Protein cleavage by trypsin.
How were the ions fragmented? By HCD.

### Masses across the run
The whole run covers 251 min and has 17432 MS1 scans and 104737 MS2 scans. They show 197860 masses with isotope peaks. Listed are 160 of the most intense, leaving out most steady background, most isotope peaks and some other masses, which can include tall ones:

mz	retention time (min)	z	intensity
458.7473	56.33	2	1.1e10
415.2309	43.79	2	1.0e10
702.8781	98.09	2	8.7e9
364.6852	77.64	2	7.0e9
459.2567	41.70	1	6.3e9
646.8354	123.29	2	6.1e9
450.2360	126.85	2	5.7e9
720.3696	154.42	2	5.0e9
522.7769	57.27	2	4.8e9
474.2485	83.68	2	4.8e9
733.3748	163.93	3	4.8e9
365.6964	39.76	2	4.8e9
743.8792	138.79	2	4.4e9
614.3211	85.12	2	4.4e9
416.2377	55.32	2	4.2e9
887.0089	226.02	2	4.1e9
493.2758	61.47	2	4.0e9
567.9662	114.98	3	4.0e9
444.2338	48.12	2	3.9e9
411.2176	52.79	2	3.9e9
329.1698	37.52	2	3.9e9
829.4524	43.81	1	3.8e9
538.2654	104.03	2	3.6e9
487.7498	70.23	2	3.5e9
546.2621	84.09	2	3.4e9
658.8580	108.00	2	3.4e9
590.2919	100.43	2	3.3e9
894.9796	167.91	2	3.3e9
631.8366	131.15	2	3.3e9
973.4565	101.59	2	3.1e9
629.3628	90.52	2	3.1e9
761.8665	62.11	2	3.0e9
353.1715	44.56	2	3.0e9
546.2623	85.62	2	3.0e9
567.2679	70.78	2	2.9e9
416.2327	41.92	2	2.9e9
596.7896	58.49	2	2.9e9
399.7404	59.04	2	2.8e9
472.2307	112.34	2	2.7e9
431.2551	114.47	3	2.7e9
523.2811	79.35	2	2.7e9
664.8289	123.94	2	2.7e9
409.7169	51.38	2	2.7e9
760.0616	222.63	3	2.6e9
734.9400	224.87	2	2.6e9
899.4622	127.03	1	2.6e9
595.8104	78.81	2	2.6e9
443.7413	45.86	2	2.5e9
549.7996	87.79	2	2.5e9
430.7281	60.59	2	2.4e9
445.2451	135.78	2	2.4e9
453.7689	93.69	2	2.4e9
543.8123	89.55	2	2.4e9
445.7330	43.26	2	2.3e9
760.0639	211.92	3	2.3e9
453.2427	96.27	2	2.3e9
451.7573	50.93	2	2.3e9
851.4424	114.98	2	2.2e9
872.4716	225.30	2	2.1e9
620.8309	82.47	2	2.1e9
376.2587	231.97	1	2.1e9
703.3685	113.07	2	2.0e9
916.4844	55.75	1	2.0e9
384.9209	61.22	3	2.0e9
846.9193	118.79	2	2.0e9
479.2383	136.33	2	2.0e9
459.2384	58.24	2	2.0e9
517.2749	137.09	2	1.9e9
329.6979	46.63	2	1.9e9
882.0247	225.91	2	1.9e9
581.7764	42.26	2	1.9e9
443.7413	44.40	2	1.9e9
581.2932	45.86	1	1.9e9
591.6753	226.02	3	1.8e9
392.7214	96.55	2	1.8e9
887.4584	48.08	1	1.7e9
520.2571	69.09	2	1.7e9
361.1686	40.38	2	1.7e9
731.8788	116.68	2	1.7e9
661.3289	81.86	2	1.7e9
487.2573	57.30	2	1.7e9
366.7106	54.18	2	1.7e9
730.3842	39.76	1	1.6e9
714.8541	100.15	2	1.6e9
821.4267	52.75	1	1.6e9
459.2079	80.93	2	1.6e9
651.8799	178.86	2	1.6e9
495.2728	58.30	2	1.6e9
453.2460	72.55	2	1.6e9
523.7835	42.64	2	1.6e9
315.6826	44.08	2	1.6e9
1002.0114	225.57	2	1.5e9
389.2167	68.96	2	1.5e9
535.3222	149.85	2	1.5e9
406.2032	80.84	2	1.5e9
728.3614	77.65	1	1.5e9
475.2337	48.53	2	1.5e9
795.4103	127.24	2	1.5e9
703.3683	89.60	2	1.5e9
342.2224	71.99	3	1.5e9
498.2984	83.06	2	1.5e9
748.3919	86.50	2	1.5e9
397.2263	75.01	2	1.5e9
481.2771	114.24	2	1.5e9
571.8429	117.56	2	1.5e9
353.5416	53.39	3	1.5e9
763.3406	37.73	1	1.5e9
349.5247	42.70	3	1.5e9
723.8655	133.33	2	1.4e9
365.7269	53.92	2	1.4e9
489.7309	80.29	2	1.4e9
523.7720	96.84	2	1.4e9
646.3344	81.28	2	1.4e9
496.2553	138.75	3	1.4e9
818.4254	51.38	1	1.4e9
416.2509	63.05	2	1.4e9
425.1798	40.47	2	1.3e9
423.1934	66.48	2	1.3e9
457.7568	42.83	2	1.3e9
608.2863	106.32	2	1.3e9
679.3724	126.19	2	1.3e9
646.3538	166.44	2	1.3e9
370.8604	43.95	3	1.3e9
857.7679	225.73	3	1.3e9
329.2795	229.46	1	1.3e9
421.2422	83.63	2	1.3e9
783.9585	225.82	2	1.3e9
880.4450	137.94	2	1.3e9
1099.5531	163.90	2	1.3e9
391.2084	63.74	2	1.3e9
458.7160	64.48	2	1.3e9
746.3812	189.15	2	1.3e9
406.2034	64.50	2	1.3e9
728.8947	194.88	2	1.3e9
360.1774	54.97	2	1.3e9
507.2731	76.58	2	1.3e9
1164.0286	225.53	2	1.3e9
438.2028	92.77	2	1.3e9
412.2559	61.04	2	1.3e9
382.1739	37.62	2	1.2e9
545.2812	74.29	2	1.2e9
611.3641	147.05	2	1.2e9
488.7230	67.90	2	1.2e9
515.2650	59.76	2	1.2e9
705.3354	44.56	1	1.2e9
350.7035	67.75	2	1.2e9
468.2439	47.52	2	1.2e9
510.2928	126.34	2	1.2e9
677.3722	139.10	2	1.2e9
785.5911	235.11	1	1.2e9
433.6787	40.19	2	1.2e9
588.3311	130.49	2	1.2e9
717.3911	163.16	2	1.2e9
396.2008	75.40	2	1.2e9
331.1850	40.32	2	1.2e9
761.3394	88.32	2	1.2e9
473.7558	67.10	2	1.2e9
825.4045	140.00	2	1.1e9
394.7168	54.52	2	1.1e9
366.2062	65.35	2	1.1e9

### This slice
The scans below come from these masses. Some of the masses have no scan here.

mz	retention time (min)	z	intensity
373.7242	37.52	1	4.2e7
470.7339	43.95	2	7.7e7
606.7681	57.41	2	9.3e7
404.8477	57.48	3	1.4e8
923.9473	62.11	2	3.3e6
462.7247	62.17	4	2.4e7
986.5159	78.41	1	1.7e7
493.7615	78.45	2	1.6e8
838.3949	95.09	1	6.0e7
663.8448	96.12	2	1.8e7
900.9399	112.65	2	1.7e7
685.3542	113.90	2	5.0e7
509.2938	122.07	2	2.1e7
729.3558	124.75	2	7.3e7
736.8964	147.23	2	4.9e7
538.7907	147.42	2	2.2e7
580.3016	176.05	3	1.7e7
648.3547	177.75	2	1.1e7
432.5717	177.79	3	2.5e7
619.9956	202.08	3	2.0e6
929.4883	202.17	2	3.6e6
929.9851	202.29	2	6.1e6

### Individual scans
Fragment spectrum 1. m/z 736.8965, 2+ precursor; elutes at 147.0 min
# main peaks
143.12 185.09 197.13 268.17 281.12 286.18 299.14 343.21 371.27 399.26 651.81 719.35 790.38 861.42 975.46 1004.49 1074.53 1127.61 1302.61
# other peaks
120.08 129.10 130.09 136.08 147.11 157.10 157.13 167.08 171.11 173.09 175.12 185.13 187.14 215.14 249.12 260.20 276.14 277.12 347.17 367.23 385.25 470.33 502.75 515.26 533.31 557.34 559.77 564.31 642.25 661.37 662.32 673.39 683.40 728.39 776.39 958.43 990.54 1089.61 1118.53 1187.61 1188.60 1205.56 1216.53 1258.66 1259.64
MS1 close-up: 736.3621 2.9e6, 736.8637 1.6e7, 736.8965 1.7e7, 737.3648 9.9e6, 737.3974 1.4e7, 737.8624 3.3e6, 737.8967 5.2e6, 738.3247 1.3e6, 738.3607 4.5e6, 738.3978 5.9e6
Fragment annotation:
immonium F: 120.08
internal AL-CO: 157.13
internal TA: 173.09
y1: 175.12
internal AL: 185.13
a2: 187.14
b2-H2O: 197.13
b2: 215.14
b3-H2O: 268.17
internal AGF: 276.14
b3: 286.18
y3: 343.21
internal AAGF: 347.17
a4: 371.27
internal TALV: 385.25
b4: 399.26
y5: 515.26
y6: 662.32
y7: 719.35
parent-NH3++: 728.39
y8: 790.38
y9: 861.42
y10-NH3: 958.43
y10: 975.46
y11: 1074.53
y12: 1187.61
y12 iso1: 1188.60
y13: 1258.66
Possible peptides:
* LTALVNAAGFGDPAR, 99%

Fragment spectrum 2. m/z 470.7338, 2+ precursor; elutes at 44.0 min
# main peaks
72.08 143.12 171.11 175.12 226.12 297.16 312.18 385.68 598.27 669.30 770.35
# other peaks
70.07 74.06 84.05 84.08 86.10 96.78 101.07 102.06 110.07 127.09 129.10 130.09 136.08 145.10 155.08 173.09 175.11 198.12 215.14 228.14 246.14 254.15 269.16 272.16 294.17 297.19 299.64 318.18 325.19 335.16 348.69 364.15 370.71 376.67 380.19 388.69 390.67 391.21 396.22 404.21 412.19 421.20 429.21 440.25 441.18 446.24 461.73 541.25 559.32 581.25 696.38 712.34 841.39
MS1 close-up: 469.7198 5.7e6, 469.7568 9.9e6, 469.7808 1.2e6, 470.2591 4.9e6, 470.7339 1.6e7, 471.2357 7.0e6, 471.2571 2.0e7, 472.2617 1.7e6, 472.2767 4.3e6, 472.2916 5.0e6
Fragment annotation:
immonium V: 72.08
immonium T: 74.06
immonium H: 110.07
a2: 143.12
internal AT-CO: 145.10
internal AT-H2O: 155.08
b2: 171.11
internal AT: 173.09
y1: 175.12
b3-H2O: 254.15
b3: 272.16
y2-H2O: 294.17
y5++: 299.64
y2: 312.18
b4-H2O: 325.19
y6++: 335.16
y7-H2O++: 376.67
y7++: 385.68
y8-H2O++: 412.19
y8++: 421.20
parent-H2O++: 461.73
y4: 541.25
y5-NH3: 581.25
y5: 598.27
y6: 669.30
y7: 770.35
y8: 841.39
Possible peptides:
* VATAGNDHR, 99%

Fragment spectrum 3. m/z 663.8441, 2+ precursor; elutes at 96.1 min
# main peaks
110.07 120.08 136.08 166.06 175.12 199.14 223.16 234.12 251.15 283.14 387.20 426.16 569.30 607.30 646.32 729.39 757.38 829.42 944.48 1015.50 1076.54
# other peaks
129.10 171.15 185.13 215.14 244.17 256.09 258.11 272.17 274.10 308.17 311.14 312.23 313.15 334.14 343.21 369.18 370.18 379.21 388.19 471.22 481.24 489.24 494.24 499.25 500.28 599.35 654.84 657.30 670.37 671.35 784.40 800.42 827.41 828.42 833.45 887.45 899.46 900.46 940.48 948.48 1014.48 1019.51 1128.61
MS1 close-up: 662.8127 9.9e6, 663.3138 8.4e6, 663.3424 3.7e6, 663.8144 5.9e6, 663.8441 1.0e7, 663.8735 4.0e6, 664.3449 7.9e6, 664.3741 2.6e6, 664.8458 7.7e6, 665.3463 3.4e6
Fragment annotation:
immonium H: 110.07
immonium Y: 136.08
y1: 175.12
a2: 223.16
b2: 251.15
b3: 308.17
b4: 379.21
y3: 387.20
b5: 494.24
y4: 500.28
y5: 599.35
y11++: 607.30
parent-H2O++: 654.84
b6: 657.30
b8: 827.41
y7: 833.45
b9: 940.48
y8: 948.48
y9: 1019.51
y10: 1076.54
Possible peptides:
* LHGADYAVIPDR, 99%

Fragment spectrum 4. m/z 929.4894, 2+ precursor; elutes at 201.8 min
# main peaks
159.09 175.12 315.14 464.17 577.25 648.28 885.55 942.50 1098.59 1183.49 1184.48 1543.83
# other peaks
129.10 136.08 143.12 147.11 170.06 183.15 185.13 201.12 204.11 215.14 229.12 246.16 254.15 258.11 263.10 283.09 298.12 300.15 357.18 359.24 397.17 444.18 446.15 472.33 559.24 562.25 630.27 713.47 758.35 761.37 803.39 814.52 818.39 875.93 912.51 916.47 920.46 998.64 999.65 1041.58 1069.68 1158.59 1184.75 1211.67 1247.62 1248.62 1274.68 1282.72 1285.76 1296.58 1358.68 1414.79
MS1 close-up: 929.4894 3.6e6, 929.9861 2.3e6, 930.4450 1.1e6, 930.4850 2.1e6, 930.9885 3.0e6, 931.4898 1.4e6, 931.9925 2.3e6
Fragment annotation:
immonium W: 159.09
y1: 175.12
y2: 246.16
b2-NH3: 298.12
internal DAL: 300.15
b2: 315.14
y3: 359.24
b3: 444.18
y4: 472.33
y6: 713.47
y7: 814.52
y8: 885.55
y9: 998.64
y9 iso1: 999.65
y10: 1069.68
y12: 1285.76
y13: 1414.79
y14: 1543.83
Possible peptides:
* WQEETDALATQLLLAR, 99%

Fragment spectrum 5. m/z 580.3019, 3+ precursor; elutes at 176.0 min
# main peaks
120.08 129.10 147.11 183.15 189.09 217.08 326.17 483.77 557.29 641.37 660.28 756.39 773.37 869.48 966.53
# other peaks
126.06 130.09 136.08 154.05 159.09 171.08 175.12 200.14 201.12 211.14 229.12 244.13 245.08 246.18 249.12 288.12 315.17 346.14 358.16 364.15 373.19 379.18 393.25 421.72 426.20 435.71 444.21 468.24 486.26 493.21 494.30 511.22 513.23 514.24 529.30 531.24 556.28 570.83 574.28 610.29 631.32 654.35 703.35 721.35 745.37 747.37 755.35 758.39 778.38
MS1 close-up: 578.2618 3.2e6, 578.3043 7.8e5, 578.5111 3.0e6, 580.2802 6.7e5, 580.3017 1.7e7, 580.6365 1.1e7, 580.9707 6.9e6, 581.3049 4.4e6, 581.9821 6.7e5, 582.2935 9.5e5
Fragment annotation:
immonium F: 120.08
y1-H2O: 129.10
y1-NH3: 130.09
y1: 147.11
internal LP-CO: 183.15
a2: 189.09
internal LD-CO: 201.12
internal LP: 211.14
b2: 217.08
internal LD: 229.12
y2: 246.18
internal FT: 249.12
internal EGK: 315.17
internal PLD: 326.17
internal DFT-H2O: 346.14
internal DFT: 364.15
y3: 393.25
b8++: 435.71
internal EGKD(me): 444.21
y8++: 483.77
y4: 494.30
internal DFTF: 511.22
b5-H2O: 513.23
b5: 531.24
internal PLDFT: 574.28
y5: 641.37
b6: 660.28
internal PLDFTF: 721.35
a7: 745.37
b13++: 747.37
b7-H2O: 755.35
y6: 756.39
b7: 773.37
y7: 869.48
y8: 966.53
Possible peptides:
* SEGKD(me)ELPLDFTFVK, 60%
* SEGK(me)DELPLDFTFVK, 20%
* SE(me)GKDELPLDFTFVK, 5%
The doubt is over which residue is modified.

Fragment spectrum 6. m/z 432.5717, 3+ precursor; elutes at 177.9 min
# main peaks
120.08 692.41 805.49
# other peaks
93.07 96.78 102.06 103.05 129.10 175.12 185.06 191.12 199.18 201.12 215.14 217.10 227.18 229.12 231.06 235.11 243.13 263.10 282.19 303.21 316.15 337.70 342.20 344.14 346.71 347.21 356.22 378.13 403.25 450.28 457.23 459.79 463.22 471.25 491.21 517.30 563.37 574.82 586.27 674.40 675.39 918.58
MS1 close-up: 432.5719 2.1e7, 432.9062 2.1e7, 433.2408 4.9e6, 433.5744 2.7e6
Fragment annotation:
immonium E: 102.06
immonium F: 120.08
y1: 175.12
internal II-CO: 199.18
internal DI-CO: 201.12
internal IE-CO: 215.14
internal II: 227.18
internal DI: 229.12
internal DD: 231.06
a2: 235.11
internal IE: 243.13
b2: 263.10
y4++: 282.19
y2: 303.21
y5-H2O++: 337.70
internal DII: 342.20
internal DDI: 344.14
y5++: 346.71
internal IIE: 356.22
b3: 378.13
y6++: 403.25
y3: 450.28
internal DDII: 457.23
y7++: 459.79
a4: 463.22
internal DIIE: 471.25
b4: 491.21
y8++: 517.30
y4: 563.37
y9++: 574.82
y5-H2O: 674.40
y5-H2O iso1: 675.39
y5: 692.41
y6: 805.49
y7: 918.58
Possible peptides:
* FDDIIEIFKR, 99%

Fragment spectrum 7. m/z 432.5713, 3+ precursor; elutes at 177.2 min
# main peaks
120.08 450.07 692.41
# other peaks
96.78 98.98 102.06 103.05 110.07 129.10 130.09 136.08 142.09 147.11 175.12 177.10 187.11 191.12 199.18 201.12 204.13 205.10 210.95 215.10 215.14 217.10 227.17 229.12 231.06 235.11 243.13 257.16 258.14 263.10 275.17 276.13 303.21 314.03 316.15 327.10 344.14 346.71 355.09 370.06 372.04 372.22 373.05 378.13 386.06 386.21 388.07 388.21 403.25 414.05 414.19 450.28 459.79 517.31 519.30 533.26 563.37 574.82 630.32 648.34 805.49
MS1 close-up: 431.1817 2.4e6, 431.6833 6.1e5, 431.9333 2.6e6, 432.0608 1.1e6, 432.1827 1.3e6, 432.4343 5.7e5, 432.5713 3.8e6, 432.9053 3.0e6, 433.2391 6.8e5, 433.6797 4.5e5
The same precursor as scan 6. Recurring here: that scan's y4, y5, y5++, y6, y6++, y7++, y8++ and y9++.
Fragment annotation:
immonium E: 102.06
immonium F: 120.08
y1: 175.12
internal II-CO: 199.18
internal DI-CO: 201.12
internal IE-CO: 215.14
internal II: 227.17
internal DI: 229.12
internal DD: 231.06
a2: 235.11
internal IE: 243.13
b2: 263.10
y2: 303.21
internal DDI: 344.14
y5++: 346.71
b3: 378.13
y6++: 403.25
y3: 450.28
y7++: 459.79
y8++: 517.31
y4: 563.37
y9++: 574.82
y5: 692.41
y6: 805.49
Possible peptides:
* FDDIIEIFKR, 99%

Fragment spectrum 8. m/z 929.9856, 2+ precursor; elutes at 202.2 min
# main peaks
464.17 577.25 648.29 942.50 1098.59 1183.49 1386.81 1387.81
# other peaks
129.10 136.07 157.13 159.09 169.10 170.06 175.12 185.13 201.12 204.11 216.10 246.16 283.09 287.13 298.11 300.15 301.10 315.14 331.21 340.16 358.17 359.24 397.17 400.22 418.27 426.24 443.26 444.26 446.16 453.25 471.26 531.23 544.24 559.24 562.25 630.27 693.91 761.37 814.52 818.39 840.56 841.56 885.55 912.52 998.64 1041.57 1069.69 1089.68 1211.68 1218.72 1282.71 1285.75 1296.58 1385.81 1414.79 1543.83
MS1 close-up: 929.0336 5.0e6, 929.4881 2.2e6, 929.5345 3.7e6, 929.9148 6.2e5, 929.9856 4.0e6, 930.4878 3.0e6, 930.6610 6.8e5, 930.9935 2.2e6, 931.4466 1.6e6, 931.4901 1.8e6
Fragment annotation:
immonium W: 159.09
y1: 175.12
y2: 246.16
b2: 315.14
y3: 359.24
y7: 814.52
y8: 885.55
y9: 998.64
y12: 1285.75
y13: 1414.79
y14: 1543.83
Possible peptides:
* WQEETDALATQLLLAR as its M+1 isotope, 90%

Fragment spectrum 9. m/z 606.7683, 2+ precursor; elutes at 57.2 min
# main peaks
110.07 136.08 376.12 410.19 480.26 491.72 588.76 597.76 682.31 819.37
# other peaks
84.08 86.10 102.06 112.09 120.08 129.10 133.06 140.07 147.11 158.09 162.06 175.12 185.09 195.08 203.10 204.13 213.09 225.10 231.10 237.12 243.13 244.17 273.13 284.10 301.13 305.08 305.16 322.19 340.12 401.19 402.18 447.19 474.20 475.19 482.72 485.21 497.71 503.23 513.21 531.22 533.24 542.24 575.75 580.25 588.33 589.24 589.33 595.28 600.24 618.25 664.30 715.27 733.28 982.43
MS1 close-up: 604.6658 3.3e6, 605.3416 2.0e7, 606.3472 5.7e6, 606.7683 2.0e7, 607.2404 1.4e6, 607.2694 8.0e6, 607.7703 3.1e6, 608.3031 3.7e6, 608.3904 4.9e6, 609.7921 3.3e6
Fragment annotation:
a1: 102.06
immonium H: 110.07
immonium R-NH3: 112.09
immonium F: 120.08
immonium Y: 136.08
y1-NH3: 158.09
y1: 175.12
a2: 203.10
b2-H2O: 213.09
internal HS: 225.10
b2: 231.10
internal YH-CO: 273.13
internal YH: 301.13
y2-NH3: 305.16
y2: 322.19
internal HSD: 340.12
y7-H2O++: 401.19
internal TYH: 402.18
y7++: 410.19
y4: 480.26
y8-H2O++: 482.72
y8++: 491.72
a4: 503.23
b4-H2O: 513.21
b4: 531.22
y9-H2O++: 533.24
y9++: 542.24
y5: 595.28
parent-H2O++: 597.76
b5-H2O: 600.24
b5: 618.25
y6-H2O: 664.30
y6: 682.31
b6-H2O: 715.27
b6: 733.28
y7: 819.37
y8: 982.43
Possible peptides:
* ETYHSDGTFR, 99%

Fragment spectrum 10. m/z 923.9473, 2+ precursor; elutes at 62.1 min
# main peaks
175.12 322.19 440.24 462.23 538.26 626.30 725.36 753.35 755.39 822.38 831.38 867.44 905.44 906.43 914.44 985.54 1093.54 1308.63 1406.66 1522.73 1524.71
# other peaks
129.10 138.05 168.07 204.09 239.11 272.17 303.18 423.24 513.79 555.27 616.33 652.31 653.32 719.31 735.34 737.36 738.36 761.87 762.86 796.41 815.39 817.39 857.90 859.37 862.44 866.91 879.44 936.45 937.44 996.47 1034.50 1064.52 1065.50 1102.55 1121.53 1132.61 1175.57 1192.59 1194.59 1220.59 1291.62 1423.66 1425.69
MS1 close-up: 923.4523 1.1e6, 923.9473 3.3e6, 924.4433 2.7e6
Fragment annotation:
y1: 175.12
internal HT: 239.11
y2: 303.18
b3: 322.19
b4: 423.24
y3: 440.24
b5: 538.26
y4: 555.27
y5: 626.30
b6: 652.31
b6 iso1: 653.32
y6: 725.36
b7-H2O: 735.34
b7: 753.35
y14++: 762.86
y7: 796.41
y15-H2O++: 822.38
y15++: 831.38
y16-H2O++: 857.90
y16++: 866.91
y8: 867.44
parent-H2O++: 914.44
y10: 1093.54
b11: 1121.53
a12: 1192.59
y11: 1194.59
b12: 1220.59
b13: 1291.62
y12: 1308.63
b14: 1406.66
y13: 1423.66
y14: 1524.71
Possible peptides:
* LAHTDNTPEAAVADHQR as its M+1 isotope, 99%

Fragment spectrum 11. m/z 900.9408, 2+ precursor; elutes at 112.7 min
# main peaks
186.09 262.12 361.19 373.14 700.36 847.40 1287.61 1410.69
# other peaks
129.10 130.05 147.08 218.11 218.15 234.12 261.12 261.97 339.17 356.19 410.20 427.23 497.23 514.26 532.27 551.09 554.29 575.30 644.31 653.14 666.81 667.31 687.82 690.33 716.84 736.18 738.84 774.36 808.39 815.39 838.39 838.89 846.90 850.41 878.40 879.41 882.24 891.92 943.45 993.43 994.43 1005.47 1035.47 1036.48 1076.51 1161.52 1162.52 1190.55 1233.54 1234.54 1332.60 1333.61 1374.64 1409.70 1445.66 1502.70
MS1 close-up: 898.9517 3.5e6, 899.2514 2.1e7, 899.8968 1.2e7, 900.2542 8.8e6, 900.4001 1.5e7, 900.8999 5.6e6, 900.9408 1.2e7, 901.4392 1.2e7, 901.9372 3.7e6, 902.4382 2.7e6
Fragment annotation:
y1-H2O: 129.10
b2: 186.09
y2: 218.15
b4-NH3: 339.17
b4: 356.19
b5-NH3: 410.20
b5: 427.23
b6-NH3: 497.23
b6: 514.26
y5: 575.30
y12++: 644.31
y13++: 687.82
y6: 690.33
y16++: 808.39
parent-H2O++: 891.92
y9: 1005.47
y10: 1076.51
y11: 1190.55
y12: 1287.61
y13: 1374.64
y15: 1502.70
Possible peptides:
* ANIGASPNASDLDEEVAK, 90%

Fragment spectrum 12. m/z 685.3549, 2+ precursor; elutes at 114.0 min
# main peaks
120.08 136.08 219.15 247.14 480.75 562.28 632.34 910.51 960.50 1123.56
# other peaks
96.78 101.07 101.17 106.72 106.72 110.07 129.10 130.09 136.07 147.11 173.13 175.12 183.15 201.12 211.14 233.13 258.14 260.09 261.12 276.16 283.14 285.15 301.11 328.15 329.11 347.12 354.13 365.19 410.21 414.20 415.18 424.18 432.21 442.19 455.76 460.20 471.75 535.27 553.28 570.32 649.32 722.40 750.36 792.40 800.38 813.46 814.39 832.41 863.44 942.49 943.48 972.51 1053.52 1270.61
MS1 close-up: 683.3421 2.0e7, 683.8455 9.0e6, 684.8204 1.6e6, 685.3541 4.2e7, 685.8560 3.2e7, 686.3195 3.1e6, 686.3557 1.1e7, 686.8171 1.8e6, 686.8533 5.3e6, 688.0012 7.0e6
Fragment annotation:
immonium F: 120.08
y1-H2O: 129.10
y1-NH3: 130.09
immonium Y: 136.08
y1: 147.11
internal PL-CO: 183.15
internal PL: 211.14
a2: 219.15
internal YP-CO: 233.13
b2: 247.14
y2-H2O: 258.14
internal YP: 261.12
y2: 276.16
b3: 410.21
y9-H2O++: 471.75
y9++: 480.75
y5: 535.27
y10-H2O++: 553.28
y10++: 562.28
y6: 649.32
y7: 750.36
y8: 863.44
y9-H2O: 942.49
y9-NH3: 943.48
y9: 960.50
y10: 1123.56
Possible peptides:
* VFYPLTNSTAEK, 99%

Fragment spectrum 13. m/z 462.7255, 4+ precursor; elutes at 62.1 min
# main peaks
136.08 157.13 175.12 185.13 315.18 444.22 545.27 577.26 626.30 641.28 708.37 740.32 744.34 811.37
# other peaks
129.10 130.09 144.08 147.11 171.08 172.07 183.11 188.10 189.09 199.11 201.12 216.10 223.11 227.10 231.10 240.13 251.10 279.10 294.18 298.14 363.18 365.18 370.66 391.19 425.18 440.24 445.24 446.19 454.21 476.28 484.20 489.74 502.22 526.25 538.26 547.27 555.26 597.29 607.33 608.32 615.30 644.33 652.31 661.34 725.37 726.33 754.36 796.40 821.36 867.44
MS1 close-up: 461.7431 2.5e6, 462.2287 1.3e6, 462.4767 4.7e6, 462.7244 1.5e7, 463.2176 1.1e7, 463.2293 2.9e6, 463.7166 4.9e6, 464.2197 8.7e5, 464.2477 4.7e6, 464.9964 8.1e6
Fragment annotation:
a2: 157.13
y1: 175.12
b2: 185.13
internal PEA: 298.14
y6++: 363.18
y10+++: 365.18
internal AHTD: 425.18
y3: 440.24
y9-H2O++: 489.74
b10++: 526.25
b5: 538.26
y10++: 547.27
y4: 555.26
y5: 626.30
y6: 725.37
y7: 796.40
y8: 867.44
Possible peptides:
* LAHTDN(deam)TPEAAVADHQR as its M+1 isotope, 65%
* LAHTDNTPEAAVADHQR as its M+2 isotope, 25%
Either deamidation, or the instrument picked a heavier isotope.

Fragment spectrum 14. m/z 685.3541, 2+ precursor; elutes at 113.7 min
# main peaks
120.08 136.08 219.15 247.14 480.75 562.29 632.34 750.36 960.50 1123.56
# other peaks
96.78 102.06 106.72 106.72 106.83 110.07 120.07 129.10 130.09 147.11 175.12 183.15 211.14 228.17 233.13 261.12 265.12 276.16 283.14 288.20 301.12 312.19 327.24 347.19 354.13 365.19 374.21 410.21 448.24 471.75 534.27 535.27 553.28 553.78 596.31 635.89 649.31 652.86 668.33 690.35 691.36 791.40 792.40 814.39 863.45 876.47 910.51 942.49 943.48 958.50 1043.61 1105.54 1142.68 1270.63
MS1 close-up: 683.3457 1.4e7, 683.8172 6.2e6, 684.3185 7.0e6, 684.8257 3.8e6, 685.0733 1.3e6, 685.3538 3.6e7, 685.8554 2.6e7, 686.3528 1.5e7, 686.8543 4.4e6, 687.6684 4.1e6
The same precursor as scan 12 and at about the same time. Shared peaks include scan 12's y5, y6, y7, y8, y9, y9++, y10 and y10++.
Fragment annotation:
immonium E: 102.06
immonium F: 120.08
y1-H2O: 129.10
y1-NH3: 130.09
immonium Y: 136.08
y1: 147.11
internal PL-CO: 183.15
internal PL: 211.14
a2: 219.15
internal YP-CO: 233.13
b2: 247.14
internal YP: 261.12
y2: 276.16
internal PLT: 312.19
y3: 347.19
internal YPL: 374.21
b3: 410.21
y4: 448.24
y9-H2O++: 471.75
y9++: 480.75
y5: 535.27
y10-H2O++: 553.28
y10-H2O++ iso1: 553.78
y10++: 562.29
y6: 649.31
y7: 750.36
y8: 863.45
y9-H2O: 942.49
y9-NH3: 943.48
y9: 960.50
y10: 1123.56
y11: 1270.63
Possible peptides:
* VFYPLTNSTAEK, 99%

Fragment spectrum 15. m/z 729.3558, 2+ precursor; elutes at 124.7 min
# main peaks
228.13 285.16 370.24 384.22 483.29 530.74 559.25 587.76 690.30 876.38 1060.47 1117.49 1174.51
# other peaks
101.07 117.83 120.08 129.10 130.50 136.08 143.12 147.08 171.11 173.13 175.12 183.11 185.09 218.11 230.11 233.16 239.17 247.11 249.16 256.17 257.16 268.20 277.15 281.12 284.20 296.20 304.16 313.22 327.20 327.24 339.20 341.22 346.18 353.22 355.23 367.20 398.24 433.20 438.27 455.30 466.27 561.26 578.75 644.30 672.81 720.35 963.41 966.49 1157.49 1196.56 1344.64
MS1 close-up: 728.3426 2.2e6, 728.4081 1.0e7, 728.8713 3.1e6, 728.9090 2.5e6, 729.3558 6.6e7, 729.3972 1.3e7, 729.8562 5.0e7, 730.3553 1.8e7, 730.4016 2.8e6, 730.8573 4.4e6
Fragment annotation:
immonium Q: 101.07
a2: 143.12
b2: 171.11
y1: 175.12
internal PS: 185.09
internal GIG: 228.13
b3: 284.20
internal GIGG: 285.16
y2: 304.16
a4: 313.22
b4: 341.22
a5: 370.24
b5: 398.24
y3: 433.20
y8++: 530.74
y9++: 559.25
y4: 561.26
y10-H2O++: 578.75
y10++: 587.76
y11++: 644.30
y12++: 672.81
y5: 690.30
parent-H2O++: 720.35
y6: 876.38
y7: 963.41
y8: 1060.47
y9: 1117.49
y10-NH3: 1157.49
y10: 1174.51
Possible peptides:
* LGIGGPSWEQEER, 99%

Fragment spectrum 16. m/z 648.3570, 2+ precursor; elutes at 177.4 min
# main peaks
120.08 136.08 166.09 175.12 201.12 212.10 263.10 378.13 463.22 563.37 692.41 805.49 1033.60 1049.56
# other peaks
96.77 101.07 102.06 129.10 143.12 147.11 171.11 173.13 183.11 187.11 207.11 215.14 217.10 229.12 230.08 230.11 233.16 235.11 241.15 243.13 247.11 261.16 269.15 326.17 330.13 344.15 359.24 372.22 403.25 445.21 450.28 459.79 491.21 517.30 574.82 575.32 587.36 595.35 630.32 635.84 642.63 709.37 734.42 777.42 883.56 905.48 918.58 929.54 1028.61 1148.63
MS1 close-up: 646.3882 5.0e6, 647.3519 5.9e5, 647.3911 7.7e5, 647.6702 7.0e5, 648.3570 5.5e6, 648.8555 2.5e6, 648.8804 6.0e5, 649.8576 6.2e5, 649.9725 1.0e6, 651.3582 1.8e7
The same neutral mass as scan 6, in a different charge state. Shared peaks include that scan's y4, y5, y6, y6++, y7, y7++, y8++ and y9++.
Fragment annotation:
immonium E: 102.06
immonium F: 120.08
y1: 175.12
internal DI-CO: 201.12
internal IE-CO: 215.14
internal DI: 229.12
internal IF-CO: 233.16
a2: 235.11
internal IE: 243.13
internal IF: 261.16
b2: 263.10
internal DDI: 344.15
b3: 378.13
y6++: 403.25
y3: 450.28
y7++: 459.79
a4: 463.22
b4: 491.21
y8++: 517.30
y4: 563.37
y9++: 574.82
y9++ iso1: 575.32
y5: 692.41
y6: 805.49
y7: 918.58
y8: 1033.60
y9: 1148.63
Possible peptides:
* FDDIIEIFKR, 99%

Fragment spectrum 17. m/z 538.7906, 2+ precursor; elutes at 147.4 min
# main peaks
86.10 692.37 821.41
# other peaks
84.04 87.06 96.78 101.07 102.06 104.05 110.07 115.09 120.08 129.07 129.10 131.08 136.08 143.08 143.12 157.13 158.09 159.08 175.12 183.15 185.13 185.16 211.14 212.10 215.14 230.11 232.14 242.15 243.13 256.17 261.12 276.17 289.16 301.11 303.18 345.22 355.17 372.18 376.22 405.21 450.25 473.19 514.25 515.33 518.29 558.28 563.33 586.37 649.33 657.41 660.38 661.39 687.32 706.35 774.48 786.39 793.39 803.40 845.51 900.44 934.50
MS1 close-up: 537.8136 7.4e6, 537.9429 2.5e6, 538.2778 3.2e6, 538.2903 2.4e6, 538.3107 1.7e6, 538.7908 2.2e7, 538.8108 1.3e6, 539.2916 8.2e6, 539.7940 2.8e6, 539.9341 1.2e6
Fragment annotation:
immonium E-H2O: 84.04
immonium L/I: 86.10
internal AG-CO: 101.07
immonium E: 102.06
a2: 115.09
immonium F: 120.08
internal AG: 129.07
b2: 143.08
internal AI-CO: 157.13
y1-NH3: 158.09
y1: 175.12
internal AI: 185.13
internal IE-CO: 215.14
y2: 232.14
internal IE: 243.13
b3: 256.17
y3: 303.18
internal IEE: 372.18
y4: 450.25
b5: 514.25
y5: 563.33
y6: 692.37
y7-H2O: 803.40
y7: 821.41
y8: 934.50
Possible peptides:
* AAIEEIFAGR, 99%

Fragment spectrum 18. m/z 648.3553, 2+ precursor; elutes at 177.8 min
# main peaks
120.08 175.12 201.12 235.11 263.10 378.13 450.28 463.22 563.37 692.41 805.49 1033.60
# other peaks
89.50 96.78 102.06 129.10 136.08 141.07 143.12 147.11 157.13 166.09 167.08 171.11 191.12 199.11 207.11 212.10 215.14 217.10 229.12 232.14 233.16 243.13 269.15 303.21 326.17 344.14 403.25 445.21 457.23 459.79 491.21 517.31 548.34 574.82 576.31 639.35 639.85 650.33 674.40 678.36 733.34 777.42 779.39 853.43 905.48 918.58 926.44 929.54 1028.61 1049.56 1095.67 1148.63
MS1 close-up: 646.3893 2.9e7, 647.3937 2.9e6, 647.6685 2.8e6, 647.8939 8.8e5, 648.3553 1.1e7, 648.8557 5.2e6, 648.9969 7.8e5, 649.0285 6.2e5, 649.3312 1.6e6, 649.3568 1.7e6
The same neutral mass as scan 6, in a different charge state and at about the same time. Shared peaks include that scan's y4, y5, y6, y6++, y7, y7++, y8++ and y9++.
Fragment annotation:
immonium E: 102.06
immonium F: 120.08
y1: 175.12
internal DI-CO: 201.12
internal IE-CO: 215.14
internal DI: 229.12
a2: 235.11
internal IE: 243.13
b2: 263.10
y2: 303.21
internal DDI: 344.14
b3: 378.13
y6++: 403.25
y3: 450.28
internal DDII: 457.23
y7++: 459.79
a4: 463.22
b4: 491.21
y8++: 517.31
y4: 563.37
y9++: 574.82
parent-H2O++: 639.35
parent-H2O++ iso1: 639.85
y5-H2O: 674.40
y5: 692.41
b6: 733.34
y6: 805.49
y7: 918.58
y8: 1033.60
y9: 1148.63
Possible peptides:
* FDDIIEIFKR, 99%

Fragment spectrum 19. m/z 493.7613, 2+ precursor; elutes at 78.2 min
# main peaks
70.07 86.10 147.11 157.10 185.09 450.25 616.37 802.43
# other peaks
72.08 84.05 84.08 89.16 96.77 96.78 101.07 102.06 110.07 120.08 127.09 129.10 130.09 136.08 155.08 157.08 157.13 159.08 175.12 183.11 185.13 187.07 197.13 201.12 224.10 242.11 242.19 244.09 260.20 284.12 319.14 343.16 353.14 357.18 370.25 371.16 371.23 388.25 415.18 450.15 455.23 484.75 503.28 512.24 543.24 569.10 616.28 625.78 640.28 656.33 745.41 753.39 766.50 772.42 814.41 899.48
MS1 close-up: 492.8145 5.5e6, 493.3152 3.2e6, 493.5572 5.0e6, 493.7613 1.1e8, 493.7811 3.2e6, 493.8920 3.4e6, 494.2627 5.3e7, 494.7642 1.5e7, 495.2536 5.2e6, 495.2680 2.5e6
Fragment annotation:
immonium P: 70.07
immonium E-H2O: 84.05
immonium K-NH3: 84.08
immonium L/I: 86.10
immonium Q: 101.07
immonium E: 102.06
internal PG-CO: 127.09
y1-H2O: 129.10
y1-NH3: 130.09
y1: 147.11
internal PG: 155.08
a2: 157.10
internal GE-CO: 159.08
b2: 185.09
internal GE: 187.07
b3-H2O: 224.10
b3: 242.11
y2-H2O: 242.19
internal DQ: 244.09
y2: 260.20
internal PGE: 284.12
a4: 343.16
b4-H2O: 353.14
internal LDQ: 357.18
y3-H2O: 370.25
b4: 371.16
y3-NH3: 371.23
y3: 388.25
internal GELD: 415.18
y8++: 450.25
parent-H2O++: 484.75
y4: 503.28
internal PGELD: 512.24
y5: 616.37
internal PGELDQ: 640.28
y6: 745.41
y7: 802.43
y8: 899.48
Possible peptides:
* SPGELDQIK, 99%

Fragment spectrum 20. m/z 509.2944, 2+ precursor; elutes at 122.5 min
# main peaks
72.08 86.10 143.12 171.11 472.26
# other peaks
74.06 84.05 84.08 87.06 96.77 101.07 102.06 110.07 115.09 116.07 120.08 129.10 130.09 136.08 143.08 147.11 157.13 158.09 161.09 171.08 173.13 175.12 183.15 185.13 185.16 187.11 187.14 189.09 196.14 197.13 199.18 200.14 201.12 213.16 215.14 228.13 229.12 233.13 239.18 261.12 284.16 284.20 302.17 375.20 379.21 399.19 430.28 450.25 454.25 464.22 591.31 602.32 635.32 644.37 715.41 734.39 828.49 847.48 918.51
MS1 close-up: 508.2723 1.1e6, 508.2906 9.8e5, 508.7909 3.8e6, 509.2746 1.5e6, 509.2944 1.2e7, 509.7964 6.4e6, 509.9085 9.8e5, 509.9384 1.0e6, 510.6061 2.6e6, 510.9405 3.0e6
Fragment annotation:
immonium V: 72.08
immonium K-NH3: 84.08
immonium L/I: 86.10
y1-H2O: 129.10
y1-NH3: 130.09
immonium Y: 136.08
a2: 143.12
y1: 147.11
internal AL-CO: 157.13
b2: 171.11
internal AL: 185.13
internal LV-CO: 185.16
internal LV: 213.16
y2-NH3: 261.12
b3: 284.20
y3: 375.20
y4-H2O: 454.25
y4: 472.26
y5: 635.32
y6: 734.39
y7: 847.48
y8: 918.51
Possible peptides:
* VALVYPPMK, 99%

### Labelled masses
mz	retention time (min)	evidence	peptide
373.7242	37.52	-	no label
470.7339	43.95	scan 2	VATAGNDHR
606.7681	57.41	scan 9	ETYHSDGTFR
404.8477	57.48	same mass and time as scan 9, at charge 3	ETYHSDGTFR
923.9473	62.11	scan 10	LAHTDNTPEAAVADHQR as its M+1 isotope
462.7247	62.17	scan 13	LAHTDN(deam)TPEAAVADHQR as its M+1 isotope (uncertain)
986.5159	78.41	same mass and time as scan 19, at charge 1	SPGELDQIK
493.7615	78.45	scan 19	SPGELDQIK
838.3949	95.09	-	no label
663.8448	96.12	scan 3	LHGADYAVIPDR
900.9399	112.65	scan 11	ANIGASPNASDLDEEVAK
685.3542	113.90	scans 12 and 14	VFYPLTNSTAEK
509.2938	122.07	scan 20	VALVYPPMK
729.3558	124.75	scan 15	LGIGGPSWEQEER
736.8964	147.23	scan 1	LTALVNAAGFGDPAR
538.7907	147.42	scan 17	AAIEEIFAGR
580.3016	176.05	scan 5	SEGKD(me)ELPLDFTFVK (site uncertain)
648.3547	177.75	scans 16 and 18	FDDIIEIFKR
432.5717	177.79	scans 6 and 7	FDDIIEIFKR
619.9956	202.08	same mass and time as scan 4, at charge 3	WQEETDALATQLLLAR
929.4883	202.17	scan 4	WQEETDALATQLLLAR
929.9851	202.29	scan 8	WQEETDALATQLLLAR as its M+1 isotope